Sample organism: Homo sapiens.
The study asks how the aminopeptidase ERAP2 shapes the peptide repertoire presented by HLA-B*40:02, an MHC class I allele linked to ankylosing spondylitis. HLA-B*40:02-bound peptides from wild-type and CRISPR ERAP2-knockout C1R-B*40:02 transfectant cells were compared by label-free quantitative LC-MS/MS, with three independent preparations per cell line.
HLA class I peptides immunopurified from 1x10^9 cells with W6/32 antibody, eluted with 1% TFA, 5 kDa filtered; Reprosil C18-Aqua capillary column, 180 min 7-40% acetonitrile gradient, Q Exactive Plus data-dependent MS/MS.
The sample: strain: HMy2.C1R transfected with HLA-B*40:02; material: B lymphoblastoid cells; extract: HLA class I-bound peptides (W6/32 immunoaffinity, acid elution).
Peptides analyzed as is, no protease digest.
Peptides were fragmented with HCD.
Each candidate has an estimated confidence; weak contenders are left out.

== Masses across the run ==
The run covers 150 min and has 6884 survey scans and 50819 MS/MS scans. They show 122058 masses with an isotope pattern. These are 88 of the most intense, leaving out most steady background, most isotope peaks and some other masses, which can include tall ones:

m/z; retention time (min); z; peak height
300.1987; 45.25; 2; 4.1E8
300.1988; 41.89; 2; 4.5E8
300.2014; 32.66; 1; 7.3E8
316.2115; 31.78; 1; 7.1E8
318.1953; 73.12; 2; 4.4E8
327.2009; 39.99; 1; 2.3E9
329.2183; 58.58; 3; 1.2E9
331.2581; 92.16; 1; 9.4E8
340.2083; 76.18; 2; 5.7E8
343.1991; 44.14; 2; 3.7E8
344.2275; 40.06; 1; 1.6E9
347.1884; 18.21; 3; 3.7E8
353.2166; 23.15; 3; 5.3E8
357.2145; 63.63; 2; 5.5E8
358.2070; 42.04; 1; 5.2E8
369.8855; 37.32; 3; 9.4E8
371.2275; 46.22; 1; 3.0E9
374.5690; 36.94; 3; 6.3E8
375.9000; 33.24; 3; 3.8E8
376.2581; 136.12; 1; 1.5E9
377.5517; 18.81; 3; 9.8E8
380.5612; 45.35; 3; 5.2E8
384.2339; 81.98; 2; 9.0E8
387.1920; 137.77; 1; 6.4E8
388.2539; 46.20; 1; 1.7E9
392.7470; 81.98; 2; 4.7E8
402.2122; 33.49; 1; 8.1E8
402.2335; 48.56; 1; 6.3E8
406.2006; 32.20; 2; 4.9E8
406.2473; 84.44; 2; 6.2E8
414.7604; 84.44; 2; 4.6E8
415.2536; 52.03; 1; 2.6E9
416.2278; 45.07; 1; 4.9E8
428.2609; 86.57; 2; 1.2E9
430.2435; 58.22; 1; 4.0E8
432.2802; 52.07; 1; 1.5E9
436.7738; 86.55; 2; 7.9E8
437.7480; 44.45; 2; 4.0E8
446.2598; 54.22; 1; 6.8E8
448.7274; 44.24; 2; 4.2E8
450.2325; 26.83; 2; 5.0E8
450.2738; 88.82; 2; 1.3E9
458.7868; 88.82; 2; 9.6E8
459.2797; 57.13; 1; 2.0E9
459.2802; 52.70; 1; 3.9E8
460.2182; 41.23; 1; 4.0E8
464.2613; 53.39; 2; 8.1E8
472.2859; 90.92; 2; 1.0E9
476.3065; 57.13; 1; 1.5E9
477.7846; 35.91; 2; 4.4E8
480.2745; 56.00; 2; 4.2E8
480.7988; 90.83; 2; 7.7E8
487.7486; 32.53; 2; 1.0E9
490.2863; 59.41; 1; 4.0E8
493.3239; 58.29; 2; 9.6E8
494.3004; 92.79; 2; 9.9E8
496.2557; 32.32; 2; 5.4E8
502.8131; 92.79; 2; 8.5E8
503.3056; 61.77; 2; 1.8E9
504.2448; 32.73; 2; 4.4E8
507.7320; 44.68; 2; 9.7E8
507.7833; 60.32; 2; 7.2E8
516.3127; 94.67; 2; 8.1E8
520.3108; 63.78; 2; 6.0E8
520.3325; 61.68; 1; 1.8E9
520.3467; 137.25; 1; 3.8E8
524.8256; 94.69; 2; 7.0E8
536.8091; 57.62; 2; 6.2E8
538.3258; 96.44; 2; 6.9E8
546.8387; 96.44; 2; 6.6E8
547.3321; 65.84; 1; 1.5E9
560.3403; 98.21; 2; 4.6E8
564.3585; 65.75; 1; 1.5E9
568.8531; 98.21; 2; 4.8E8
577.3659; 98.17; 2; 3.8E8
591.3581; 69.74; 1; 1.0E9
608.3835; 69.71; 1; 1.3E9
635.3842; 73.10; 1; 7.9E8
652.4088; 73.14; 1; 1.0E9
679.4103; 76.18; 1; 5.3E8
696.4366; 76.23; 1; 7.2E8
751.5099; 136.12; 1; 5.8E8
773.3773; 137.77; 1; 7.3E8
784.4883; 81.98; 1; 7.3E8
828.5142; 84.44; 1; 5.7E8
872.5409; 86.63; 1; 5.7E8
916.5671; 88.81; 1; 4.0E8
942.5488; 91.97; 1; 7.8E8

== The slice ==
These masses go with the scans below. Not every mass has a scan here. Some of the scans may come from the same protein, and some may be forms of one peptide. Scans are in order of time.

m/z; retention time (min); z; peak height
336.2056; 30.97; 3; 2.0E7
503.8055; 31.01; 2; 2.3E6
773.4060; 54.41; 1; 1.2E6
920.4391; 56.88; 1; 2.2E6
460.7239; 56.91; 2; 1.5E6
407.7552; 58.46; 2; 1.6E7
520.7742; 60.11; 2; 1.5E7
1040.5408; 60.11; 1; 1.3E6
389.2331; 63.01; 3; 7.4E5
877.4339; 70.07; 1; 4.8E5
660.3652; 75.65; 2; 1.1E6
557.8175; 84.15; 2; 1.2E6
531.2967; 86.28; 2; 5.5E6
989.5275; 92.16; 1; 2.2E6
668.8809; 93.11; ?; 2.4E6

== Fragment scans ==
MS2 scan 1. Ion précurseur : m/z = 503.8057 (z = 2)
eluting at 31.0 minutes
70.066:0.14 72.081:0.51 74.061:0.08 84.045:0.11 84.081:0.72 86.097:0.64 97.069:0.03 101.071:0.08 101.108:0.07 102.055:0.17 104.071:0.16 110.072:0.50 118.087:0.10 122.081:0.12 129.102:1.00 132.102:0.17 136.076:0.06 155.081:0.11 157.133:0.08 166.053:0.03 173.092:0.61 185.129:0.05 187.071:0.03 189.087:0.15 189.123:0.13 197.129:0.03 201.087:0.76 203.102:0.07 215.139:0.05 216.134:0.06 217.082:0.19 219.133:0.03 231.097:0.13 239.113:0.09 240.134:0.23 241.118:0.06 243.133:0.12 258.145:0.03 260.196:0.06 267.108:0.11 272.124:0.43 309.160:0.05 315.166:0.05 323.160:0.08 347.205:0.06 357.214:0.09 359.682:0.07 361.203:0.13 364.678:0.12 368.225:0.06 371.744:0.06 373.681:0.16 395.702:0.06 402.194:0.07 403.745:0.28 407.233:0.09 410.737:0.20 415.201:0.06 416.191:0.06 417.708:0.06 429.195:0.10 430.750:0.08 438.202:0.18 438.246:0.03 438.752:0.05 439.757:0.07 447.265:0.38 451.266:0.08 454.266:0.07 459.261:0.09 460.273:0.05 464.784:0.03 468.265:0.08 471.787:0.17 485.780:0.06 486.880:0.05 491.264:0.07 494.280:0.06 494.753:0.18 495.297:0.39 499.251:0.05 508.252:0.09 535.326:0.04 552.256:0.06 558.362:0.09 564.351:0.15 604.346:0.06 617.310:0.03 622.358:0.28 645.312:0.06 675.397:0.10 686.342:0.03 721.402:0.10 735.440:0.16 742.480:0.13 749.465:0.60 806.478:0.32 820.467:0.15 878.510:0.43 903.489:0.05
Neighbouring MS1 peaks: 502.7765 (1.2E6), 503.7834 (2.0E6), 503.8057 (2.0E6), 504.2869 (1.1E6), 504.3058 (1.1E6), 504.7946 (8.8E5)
Annotation: imm(E-H2O) (84.05) | imm(K-NH3) (84.08) | imm(L/I) (86.10) | a1+ (101.11) | imm(E) (102.06) | y1+ (132.10) | imm(Y) (136.08) | b2-H2O+ (240.13) | b2-NH3+ (241.12) | b2+ (258.15) | b3+ (315.17) | y7-H2O++ (430.75) | y7++ (439.76) | y3+ (451.27) | precursor-NH3++ (495.30) | y4+ (564.35) | y6+ (749.47) | y7+ (878.51)
Top candidate: KEGKIYRL (0.99)
Further peaks fit a co-eluting peptide: AEALSKM(ox)KL [z=2] - b2+ (201.09) | y2+ (260.20) | b3+ (272.12) | y3+ (407.23) | y4+ (535.33) | y5+ (622.36) | y6+ (735.44) | y7+ (806.48)

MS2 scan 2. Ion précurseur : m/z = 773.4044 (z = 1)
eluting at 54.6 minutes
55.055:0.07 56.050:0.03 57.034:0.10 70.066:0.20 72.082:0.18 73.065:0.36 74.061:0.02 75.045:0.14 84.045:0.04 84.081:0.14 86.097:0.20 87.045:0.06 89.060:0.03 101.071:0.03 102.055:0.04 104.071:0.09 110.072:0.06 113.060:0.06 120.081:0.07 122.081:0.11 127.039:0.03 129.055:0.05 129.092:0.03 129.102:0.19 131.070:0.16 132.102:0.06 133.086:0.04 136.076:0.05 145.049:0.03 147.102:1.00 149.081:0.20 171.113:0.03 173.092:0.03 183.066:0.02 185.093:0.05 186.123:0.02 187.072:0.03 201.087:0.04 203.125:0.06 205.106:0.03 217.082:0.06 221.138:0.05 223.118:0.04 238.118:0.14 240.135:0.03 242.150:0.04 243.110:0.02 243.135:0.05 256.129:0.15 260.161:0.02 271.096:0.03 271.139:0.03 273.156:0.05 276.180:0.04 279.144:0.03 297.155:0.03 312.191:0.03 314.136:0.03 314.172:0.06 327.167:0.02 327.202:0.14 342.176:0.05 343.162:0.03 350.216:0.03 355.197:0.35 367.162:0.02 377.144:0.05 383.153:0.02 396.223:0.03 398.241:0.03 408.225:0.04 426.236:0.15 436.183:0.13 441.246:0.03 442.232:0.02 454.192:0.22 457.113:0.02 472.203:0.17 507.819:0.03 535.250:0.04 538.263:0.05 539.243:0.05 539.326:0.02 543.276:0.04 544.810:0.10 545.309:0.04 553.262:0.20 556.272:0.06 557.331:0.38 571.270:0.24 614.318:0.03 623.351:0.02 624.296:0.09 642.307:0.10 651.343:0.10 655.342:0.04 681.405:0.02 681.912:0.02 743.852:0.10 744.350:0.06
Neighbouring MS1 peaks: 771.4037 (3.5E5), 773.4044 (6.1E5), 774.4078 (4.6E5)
Annotation: imm(P) (70.07) | imm(V) (72.08) | imm(E-H2O) (84.05) | imm(L/I) (86.10) | imm(E) (102.06) | y1+ (132.10) | b2+ (217.08) | internal PSA-H2O (238.12) | internal AVA (242.15) | internal PSA (256.13) | b3+ (314.14) | internal PSAV (355.20) | b4-H2O+ (383.15) | internal PSAVA (426.24) | b5-H2O+ (454.19) | b5+ (472.20) | y6-H2O+ (539.33) | a6+ (543.28) | b6-H2O+ (553.26) | y6+ (557.33) | b6+ (571.27) | a7+ (614.32) | b7-H2O+ (624.30) | b7+ (642.31)
Top candidate: SEPSAVAL (0.98)

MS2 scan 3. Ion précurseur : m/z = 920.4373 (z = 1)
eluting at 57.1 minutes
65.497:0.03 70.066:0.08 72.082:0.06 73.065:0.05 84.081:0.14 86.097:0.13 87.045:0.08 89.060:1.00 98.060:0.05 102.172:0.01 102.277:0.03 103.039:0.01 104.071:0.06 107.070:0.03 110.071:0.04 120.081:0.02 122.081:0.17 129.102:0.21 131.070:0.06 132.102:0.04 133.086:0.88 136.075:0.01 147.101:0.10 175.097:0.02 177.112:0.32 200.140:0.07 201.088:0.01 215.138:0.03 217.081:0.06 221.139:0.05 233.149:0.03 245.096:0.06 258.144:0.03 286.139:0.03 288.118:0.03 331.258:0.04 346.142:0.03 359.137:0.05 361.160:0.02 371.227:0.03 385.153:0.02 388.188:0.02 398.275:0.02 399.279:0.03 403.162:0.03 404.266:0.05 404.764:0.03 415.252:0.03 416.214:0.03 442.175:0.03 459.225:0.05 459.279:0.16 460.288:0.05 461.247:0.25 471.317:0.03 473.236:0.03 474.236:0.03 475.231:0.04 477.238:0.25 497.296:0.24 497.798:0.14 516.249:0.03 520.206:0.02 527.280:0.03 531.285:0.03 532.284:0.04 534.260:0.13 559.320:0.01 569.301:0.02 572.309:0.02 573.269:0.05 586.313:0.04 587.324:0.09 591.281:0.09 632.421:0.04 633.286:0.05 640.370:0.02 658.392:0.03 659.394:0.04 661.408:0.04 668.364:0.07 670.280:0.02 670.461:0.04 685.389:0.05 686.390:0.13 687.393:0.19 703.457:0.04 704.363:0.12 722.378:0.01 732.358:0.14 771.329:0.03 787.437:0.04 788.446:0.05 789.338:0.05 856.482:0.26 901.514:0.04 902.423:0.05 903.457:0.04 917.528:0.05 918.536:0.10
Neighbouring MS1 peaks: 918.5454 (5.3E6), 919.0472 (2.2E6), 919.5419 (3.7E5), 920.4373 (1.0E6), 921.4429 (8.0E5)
Annotation: imm(P) (70.07) | imm(V) (72.08) | imm(L/I) (86.10) | imm(F) (120.08) | y2+ (215.14) | b2+ (217.08) | y4-H2O+ (459.23) | y4+ (477.24) | y5-H2O+ (516.25) | y5+ (534.26) | b6-H2O+ (573.27) | b6+ (591.28) | y7+ (704.36) | precursor-H2O+ (902.42)
Top candidate: TDLGGFDPV (0.90)

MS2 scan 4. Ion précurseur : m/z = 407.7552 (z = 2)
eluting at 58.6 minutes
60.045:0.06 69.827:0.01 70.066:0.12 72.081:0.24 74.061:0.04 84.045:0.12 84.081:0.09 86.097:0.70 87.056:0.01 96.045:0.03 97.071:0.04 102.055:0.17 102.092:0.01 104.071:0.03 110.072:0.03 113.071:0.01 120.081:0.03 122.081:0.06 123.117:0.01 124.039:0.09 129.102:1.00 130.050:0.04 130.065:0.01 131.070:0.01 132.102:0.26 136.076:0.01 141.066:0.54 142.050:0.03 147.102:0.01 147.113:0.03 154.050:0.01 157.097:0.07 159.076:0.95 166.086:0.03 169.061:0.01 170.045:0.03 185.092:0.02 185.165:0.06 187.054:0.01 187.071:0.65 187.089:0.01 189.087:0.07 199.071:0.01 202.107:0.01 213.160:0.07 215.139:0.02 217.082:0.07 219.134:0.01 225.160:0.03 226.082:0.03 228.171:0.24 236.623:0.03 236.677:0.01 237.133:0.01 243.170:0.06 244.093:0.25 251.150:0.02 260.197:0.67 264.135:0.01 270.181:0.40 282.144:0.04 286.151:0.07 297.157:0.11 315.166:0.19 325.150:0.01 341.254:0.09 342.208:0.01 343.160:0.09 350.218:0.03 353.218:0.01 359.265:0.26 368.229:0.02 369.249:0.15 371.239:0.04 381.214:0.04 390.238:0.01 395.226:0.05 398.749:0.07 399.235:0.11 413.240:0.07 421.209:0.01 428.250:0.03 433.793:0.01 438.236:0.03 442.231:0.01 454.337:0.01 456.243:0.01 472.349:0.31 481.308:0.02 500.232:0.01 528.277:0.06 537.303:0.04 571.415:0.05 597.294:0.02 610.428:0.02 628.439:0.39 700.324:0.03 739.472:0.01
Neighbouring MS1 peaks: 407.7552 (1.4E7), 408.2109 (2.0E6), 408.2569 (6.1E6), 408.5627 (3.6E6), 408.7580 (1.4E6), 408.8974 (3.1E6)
Annotation: imm(V) (72.08) | imm(E-H2O) (84.05) | imm(K-NH3) (84.08) | imm(L/I) (86.10) | imm(E) (102.06) | internal GV-CO (129.10) | y1+ (132.10) | internal GV (157.10) | a2+ (159.08) | b2-H2O+ (169.06) | internal VI-CO (185.17) | b2+ (187.07) | internal VI (213.16) | b3-H2O+ (226.08) | internal VK (228.17) | y4++ (236.68) | y2-NH3+ (243.17) | b3+ (244.09) | y2+ (260.20) | internal GVI (270.18) | a4+ (315.17) | b4-H2O+ (325.15) | y3-H2O+ (341.25) | b7++ (342.21) | b4+ (343.16) | y3+ (359.27) | internal GVIV (369.25) | precursor-H2O++ (398.75) | a5+ (428.25) | b5-H2O+ (438.24) | y4-H2O+ (454.34) | b5+ (456.24) | y4+ (472.35) | b6-H2O+ (537.30) | y5+ (571.42) | y6+ (628.44) | y7-H2O+ (739.47)
Top candidate: GEGVIVKI (0.99)

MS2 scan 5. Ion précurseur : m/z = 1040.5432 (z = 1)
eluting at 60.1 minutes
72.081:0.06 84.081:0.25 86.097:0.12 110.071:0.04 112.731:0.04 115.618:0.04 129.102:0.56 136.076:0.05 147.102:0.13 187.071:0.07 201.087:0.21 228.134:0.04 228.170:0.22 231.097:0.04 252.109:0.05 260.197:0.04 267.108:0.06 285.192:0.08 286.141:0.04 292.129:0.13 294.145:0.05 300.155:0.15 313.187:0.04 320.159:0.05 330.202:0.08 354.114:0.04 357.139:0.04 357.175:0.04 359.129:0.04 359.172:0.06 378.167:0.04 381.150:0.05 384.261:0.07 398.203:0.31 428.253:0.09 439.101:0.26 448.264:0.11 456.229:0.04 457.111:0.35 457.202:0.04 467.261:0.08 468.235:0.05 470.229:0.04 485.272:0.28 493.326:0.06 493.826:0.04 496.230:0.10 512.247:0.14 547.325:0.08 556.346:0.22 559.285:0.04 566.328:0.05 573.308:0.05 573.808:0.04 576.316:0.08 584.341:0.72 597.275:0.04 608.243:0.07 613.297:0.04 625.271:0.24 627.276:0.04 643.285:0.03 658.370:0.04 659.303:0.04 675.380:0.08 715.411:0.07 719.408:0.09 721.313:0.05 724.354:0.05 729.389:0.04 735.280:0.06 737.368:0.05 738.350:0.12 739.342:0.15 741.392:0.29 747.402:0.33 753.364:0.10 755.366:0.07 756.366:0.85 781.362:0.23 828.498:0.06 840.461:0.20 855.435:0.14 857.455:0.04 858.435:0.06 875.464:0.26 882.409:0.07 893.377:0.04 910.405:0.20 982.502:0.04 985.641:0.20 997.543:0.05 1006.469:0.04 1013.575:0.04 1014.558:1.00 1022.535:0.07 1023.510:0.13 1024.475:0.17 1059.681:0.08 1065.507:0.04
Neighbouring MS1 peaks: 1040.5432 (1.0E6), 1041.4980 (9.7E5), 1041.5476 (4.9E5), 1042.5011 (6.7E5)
Annotation: imm(V) (72.08) | imm(K-NH3) (84.08) | imm(Y) (136.08) | b2+ (201.09) | internal VKG (285.19) | y2+ (294.15) | b3+ (300.16) | internal GVY (320.16) | internal VKGV (384.26) | b4+ (428.25) | b5-H2O+ (467.26) | b5+ (485.27) | a6+ (556.35) | b6-H2O+ (566.33) | b6+ (584.34) | y5+ (613.30) | a7+ (719.41) | b7-H2O+ (729.39) | y6+ (741.39) | b7+ (747.40) | y7+ (840.46) | b8-H2O+ (857.46) | b8-NH3+ (858.44) | b8+ (875.46) | precursor-H2O+ (1022.54) | precursor-NH3+ (1023.51)
Top candidate: AEVKGVYQF (0.99)
Further peaks fit a co-eluting peptide: GEVPFNHEI [z=1] - b2+ (187.07) | b3+ (286.14) | y3+ (398.20) | y4+ (512.25) | y6+ (756.37) | b7+ (781.36) | y7+ (855.44) | b8+ (910.41)

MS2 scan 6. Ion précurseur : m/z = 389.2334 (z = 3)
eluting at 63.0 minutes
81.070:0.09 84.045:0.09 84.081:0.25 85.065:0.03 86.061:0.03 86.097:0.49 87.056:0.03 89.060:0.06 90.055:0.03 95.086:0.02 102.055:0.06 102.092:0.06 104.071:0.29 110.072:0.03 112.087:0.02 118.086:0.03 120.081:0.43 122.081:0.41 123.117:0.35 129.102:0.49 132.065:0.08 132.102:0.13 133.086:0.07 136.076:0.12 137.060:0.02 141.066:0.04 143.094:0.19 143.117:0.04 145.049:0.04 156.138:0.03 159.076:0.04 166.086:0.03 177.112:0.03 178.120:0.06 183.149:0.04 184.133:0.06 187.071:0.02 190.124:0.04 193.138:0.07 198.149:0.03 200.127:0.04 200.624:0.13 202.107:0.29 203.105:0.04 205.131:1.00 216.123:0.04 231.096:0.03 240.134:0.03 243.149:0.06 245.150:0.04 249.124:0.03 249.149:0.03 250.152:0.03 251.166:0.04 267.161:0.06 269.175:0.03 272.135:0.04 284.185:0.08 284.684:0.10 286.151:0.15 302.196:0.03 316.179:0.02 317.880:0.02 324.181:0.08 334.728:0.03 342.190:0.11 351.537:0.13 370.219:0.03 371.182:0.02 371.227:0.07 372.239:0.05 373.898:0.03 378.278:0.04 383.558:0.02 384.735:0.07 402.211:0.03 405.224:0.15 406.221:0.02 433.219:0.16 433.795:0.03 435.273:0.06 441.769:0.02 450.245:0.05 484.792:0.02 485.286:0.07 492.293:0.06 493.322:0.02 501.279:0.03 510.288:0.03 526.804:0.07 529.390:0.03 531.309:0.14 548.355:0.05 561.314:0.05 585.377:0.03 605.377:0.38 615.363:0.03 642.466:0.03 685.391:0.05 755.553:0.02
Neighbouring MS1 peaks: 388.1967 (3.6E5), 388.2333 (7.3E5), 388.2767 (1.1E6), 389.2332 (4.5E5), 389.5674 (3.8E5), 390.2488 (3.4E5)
Annotation: imm(E-H2O) (84.05) | imm(K-NH3) (84.08) | imm(L/I) (86.10) | imm(E) (102.06) | imm(R-NH3) (112.09) | imm(F) (120.08) | y1+ (132.10) | b2+ (286.15) | precursor-NH3+++ (383.56) | a3+ (405.22) | b3+ (433.22) | y3+ (435.27) | y4+ (548.36) | b4+ (561.31) | y5+ (605.38)
Top candidate: REFKGLRFI (0.99)

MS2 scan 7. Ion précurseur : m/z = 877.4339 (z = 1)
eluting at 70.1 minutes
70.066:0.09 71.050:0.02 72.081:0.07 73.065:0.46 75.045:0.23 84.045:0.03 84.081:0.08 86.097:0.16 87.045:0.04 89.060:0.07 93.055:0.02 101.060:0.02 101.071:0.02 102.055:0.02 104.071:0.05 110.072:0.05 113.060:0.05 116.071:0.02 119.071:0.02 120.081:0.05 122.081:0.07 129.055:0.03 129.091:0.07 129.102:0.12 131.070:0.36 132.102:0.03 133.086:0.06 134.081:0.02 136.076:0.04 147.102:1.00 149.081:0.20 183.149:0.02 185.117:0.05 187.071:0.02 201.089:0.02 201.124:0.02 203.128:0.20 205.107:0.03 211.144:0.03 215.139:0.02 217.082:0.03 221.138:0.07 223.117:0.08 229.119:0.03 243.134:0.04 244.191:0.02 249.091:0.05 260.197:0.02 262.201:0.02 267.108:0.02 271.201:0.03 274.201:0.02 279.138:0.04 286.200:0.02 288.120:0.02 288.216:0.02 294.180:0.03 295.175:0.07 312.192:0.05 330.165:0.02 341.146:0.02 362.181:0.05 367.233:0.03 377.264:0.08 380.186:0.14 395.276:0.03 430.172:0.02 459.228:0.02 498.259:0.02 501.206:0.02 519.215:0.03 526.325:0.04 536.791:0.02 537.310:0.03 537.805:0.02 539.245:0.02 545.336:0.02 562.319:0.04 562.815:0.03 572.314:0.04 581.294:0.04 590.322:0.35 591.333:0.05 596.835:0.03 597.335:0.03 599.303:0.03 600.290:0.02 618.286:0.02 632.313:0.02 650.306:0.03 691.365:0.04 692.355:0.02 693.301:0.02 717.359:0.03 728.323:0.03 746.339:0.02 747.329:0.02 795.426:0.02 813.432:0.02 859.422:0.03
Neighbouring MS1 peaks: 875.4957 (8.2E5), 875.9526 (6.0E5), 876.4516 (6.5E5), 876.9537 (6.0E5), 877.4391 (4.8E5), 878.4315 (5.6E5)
Annotation: imm(P) (70.07) | imm(E-H2O) (84.05) | imm(L/I) (86.10) | imm(E) (102.06) | y1+ (132.10) | b2+ (187.07) | y2-CH4SO+ (215.14) | y2+ (279.14) | b3+ (288.12) | y3+ (380.19) | b5+ (498.26) | y5-CH4SO+ (526.33) | y5-H2O+ (572.31) | b6-H2O+ (581.29) | y5+ (590.32) | b6+ (599.30) | y6+ (691.37) | b7-H2O+ (728.32) | b7+ (746.34) | precursor-CH4SO+ (813.43) | precursor-H2O+ (859.42)
Top candidate: GETPLTM(ox)L (0.99)

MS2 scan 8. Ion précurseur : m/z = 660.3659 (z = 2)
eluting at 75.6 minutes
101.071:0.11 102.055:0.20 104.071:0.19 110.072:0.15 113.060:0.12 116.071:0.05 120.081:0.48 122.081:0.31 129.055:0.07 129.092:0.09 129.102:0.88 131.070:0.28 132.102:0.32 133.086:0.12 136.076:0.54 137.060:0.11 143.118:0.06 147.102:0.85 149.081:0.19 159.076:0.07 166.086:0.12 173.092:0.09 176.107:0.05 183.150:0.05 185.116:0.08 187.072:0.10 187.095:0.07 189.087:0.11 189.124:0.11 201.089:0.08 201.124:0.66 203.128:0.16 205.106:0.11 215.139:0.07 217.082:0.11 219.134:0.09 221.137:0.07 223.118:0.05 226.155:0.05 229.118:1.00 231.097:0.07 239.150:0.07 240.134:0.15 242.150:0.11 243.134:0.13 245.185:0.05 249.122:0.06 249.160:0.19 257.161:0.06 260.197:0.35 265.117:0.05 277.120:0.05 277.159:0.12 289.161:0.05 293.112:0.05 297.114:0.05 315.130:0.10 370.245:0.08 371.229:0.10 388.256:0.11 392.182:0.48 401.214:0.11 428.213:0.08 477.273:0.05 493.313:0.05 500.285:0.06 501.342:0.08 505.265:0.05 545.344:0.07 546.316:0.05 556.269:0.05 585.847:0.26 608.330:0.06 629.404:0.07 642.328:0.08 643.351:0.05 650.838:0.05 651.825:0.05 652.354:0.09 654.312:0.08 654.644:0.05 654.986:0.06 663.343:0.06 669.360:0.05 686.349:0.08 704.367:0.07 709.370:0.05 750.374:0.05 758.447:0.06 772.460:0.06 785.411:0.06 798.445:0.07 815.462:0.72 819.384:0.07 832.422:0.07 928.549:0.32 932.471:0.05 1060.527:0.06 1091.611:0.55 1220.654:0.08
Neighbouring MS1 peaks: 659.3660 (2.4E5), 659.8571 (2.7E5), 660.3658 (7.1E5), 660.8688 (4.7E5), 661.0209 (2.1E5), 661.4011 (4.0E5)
Annotation: imm(Q) (101.07) | imm(E) (102.06) | y1+ (132.10) | imm(Y) (136.08) | a2+ (201.12) | b2+ (229.12) | y2+ (260.20) | internal GEQ (315.13) | y3-H2O+ (370.25) | y3-NH3+ (371.23) | y3+ (388.26) | b3+ (392.18) | internal LGEQ (428.21) | a4+ (477.27) | y4+ (501.34) | b4+ (505.27) | y5+ (629.40) | y6+ (758.45) | y7+ (815.46) | b7+ (819.38) | y8+ (928.55) | b8+ (932.47) | b9+ (1060.53) | y9+ (1091.61) | y10+ (1220.65)
Top candidate: VEYLGEQIQKL (0.99)

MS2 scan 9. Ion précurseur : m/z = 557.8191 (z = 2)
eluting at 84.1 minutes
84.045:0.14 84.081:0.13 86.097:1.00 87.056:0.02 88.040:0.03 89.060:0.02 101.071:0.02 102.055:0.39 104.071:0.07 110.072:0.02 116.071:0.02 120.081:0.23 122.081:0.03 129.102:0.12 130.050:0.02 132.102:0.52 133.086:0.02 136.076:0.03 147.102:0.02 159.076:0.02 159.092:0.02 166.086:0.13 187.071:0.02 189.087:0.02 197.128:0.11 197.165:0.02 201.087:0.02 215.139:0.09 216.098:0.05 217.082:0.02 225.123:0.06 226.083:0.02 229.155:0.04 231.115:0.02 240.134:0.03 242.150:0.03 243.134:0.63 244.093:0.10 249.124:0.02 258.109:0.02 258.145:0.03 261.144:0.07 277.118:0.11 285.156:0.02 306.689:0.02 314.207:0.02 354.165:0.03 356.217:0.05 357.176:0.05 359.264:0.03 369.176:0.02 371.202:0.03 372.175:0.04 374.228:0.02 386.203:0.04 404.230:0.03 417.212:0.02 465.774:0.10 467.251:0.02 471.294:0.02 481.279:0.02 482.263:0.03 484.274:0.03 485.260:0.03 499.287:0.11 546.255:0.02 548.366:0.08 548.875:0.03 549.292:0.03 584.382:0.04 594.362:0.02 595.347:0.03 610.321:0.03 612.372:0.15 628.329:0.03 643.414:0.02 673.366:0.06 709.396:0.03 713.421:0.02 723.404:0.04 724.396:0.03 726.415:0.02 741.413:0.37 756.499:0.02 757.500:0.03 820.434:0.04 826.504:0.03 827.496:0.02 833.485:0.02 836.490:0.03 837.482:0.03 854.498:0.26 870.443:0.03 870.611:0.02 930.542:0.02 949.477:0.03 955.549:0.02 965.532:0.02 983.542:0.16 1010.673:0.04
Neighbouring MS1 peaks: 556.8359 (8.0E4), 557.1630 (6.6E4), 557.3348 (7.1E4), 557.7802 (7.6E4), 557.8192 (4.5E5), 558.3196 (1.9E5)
Annotation: imm(E-H2O) (84.05) | imm(K-NH3) (84.08) | imm(L/I) (86.10) | imm(Q) (101.07) | imm(E) (102.06) | y1+ (132.10) | b2-H2O+ (240.13) | internal QI (242.15) | y2-H2O+ (243.13) | internal EQ (258.11) | b2+ (258.15) | y2+ (261.14) | b5++ (306.69) | internal ELE-H2O (354.17) | y3-H2O+ (356.22) | b3-NH3+ (369.18) | internal ELE (372.18) | y3+ (374.23) | b3+ (386.20) | a4+ (471.29) | b4-H2O+ (481.28) | b4-NH3+ (482.26) | internal EQII (484.27) | y4-H2O+ (485.26) | b4+ (499.29) | b5-H2O+ (594.36) | b5-NH3+ (595.35) | b5+ (612.37) | a6+ (713.42) | b6-H2O+ (723.40) | b6+ (741.41) | a7+ (826.50) | b7-H2O+ (836.49) | b7+ (854.50) | a8+ (955.55) | b8-H2O+ (965.53) | b8+ (983.54)
Top candidate: KEQIIELEL (0.99)

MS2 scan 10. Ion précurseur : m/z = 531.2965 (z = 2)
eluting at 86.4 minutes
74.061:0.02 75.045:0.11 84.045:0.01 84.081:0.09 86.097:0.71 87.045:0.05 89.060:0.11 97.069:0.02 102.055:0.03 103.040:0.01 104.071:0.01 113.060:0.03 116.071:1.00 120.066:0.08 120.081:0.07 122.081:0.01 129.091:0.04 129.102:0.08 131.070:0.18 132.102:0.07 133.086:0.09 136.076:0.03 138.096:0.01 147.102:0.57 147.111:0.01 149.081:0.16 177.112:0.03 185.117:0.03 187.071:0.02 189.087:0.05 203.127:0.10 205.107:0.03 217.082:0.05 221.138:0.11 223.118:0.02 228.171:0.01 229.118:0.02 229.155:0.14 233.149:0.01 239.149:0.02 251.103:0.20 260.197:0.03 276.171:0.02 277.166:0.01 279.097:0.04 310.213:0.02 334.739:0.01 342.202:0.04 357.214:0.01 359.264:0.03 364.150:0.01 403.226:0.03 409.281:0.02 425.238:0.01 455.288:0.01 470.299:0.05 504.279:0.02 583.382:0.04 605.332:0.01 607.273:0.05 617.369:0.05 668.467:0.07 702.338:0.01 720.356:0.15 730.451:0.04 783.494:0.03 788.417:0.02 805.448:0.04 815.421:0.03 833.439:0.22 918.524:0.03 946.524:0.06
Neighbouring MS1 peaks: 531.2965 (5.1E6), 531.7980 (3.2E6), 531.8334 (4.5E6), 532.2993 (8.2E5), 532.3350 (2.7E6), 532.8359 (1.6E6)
Annotation: imm(E-H2O) (84.05) | imm(K-NH3) (84.08) | imm(L/I) (86.10) | imm(E) (102.06) | y1+ (116.07) | imm(F) (120.08) | a2+ (189.09) | b2+ (217.08) | internal DL (229.12) | y2+ (229.16) | internal FK (276.17) | internal DLI (342.20) | internal KDL (357.21) | b3+ (364.15) | internal DLIL (455.29) | internal KDLI (470.30) | internal FKDL (504.28) | b5+ (607.27) | b6+ (720.36) | a7+ (805.45) | b7+ (833.44) | a8+ (918.52) | b8+ (946.52)
Top candidate: SEFKDLILP (0.99)

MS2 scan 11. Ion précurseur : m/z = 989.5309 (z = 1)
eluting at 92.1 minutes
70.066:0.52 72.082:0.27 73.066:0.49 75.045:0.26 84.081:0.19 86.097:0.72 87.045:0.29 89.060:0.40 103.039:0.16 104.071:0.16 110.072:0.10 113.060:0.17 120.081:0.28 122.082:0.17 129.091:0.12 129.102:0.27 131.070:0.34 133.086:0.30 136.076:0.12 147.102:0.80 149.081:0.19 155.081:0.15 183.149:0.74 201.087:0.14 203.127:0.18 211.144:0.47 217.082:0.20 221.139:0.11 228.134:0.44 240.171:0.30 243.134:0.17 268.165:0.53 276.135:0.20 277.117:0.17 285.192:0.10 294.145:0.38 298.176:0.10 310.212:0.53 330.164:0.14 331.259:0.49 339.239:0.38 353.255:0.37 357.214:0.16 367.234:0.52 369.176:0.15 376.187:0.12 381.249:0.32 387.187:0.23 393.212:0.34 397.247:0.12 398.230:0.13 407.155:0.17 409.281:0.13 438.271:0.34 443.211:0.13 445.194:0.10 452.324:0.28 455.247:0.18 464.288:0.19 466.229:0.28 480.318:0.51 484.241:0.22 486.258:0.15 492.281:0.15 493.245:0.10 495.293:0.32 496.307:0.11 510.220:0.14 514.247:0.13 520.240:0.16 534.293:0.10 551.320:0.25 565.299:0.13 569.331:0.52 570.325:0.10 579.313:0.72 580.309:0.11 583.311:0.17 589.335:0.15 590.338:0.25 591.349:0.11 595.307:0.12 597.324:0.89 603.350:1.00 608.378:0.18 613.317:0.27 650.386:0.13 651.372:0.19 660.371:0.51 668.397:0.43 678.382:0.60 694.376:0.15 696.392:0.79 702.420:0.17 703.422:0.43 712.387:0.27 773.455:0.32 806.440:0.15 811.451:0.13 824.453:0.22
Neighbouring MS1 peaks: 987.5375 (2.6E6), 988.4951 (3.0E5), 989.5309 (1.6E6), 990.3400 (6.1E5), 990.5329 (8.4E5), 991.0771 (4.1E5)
Annotation: imm(P) (70.07) | imm(V) (72.08) | imm(L/I) (86.10) | imm(F) (120.08) | b2+ (217.08) | internal LGP (268.17) | y2-H2O+ (276.14) | y2+ (294.15) | internal PIV (310.21) | b3+ (330.16) | internal GPIV (367.23) | b4-H2O+ (369.18) | internal LGPI (381.25) | b4+ (387.19) | y3+ (393.21) | internal PIVQ (438.27) | b5-H2O+ (466.23) | b5+ (484.24) | a6+ (569.33) | b6-H2O+ (579.31) | b6+ (597.32) | y5+ (603.35) | y6+ (660.37) | a7+ (668.40) | b7-H2O+ (678.38) | b7+ (696.39) | y7+ (773.46) | b8-H2O+ (806.44) | b8+ (824.45)
Top candidate: SELGPIVQF (0.99)

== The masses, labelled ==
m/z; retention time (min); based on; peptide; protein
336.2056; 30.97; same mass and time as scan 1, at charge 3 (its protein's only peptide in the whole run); KEGKIYRL; UBXN4 (rests on one peptide)
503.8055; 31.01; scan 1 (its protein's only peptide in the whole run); KEGKIYRL; UBXN4 (rests on one peptide)
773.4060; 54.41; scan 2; SEPSAVAL; SON
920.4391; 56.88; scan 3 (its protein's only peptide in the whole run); TDLGGFDPV; TSPAN5 (rests on one peptide)
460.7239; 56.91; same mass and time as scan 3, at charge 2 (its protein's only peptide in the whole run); TDLGGFDPV; TSPAN5 (rests on one peptide)
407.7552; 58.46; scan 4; GEGVIVKI; EIF3CL (or a close relative)
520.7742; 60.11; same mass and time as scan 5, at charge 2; AEVKGVYQF; TMED3
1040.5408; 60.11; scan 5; AEVKGVYQF; TMED3
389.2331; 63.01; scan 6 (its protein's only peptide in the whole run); REFKGLRFI; CAPN7 (rests on one peptide)
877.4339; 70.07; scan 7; GETPLTM(ox)L; CAND1
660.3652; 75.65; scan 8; VEYLGEQIQKL; COG2
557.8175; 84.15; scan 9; KEQIIELEL; GCN1
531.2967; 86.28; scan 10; SEFKDLILP; GCN1
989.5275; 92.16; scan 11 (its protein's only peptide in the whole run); SELGPIVQF; MTX2 (rests on one peptide)
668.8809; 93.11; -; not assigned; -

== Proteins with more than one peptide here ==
- Scans 9 and 10: 2 peptides of Stalled ribosome sensor GCN1 (GCN1, Q92616). These scans cover residues 256-264 and 802-810 of its 2671 residues.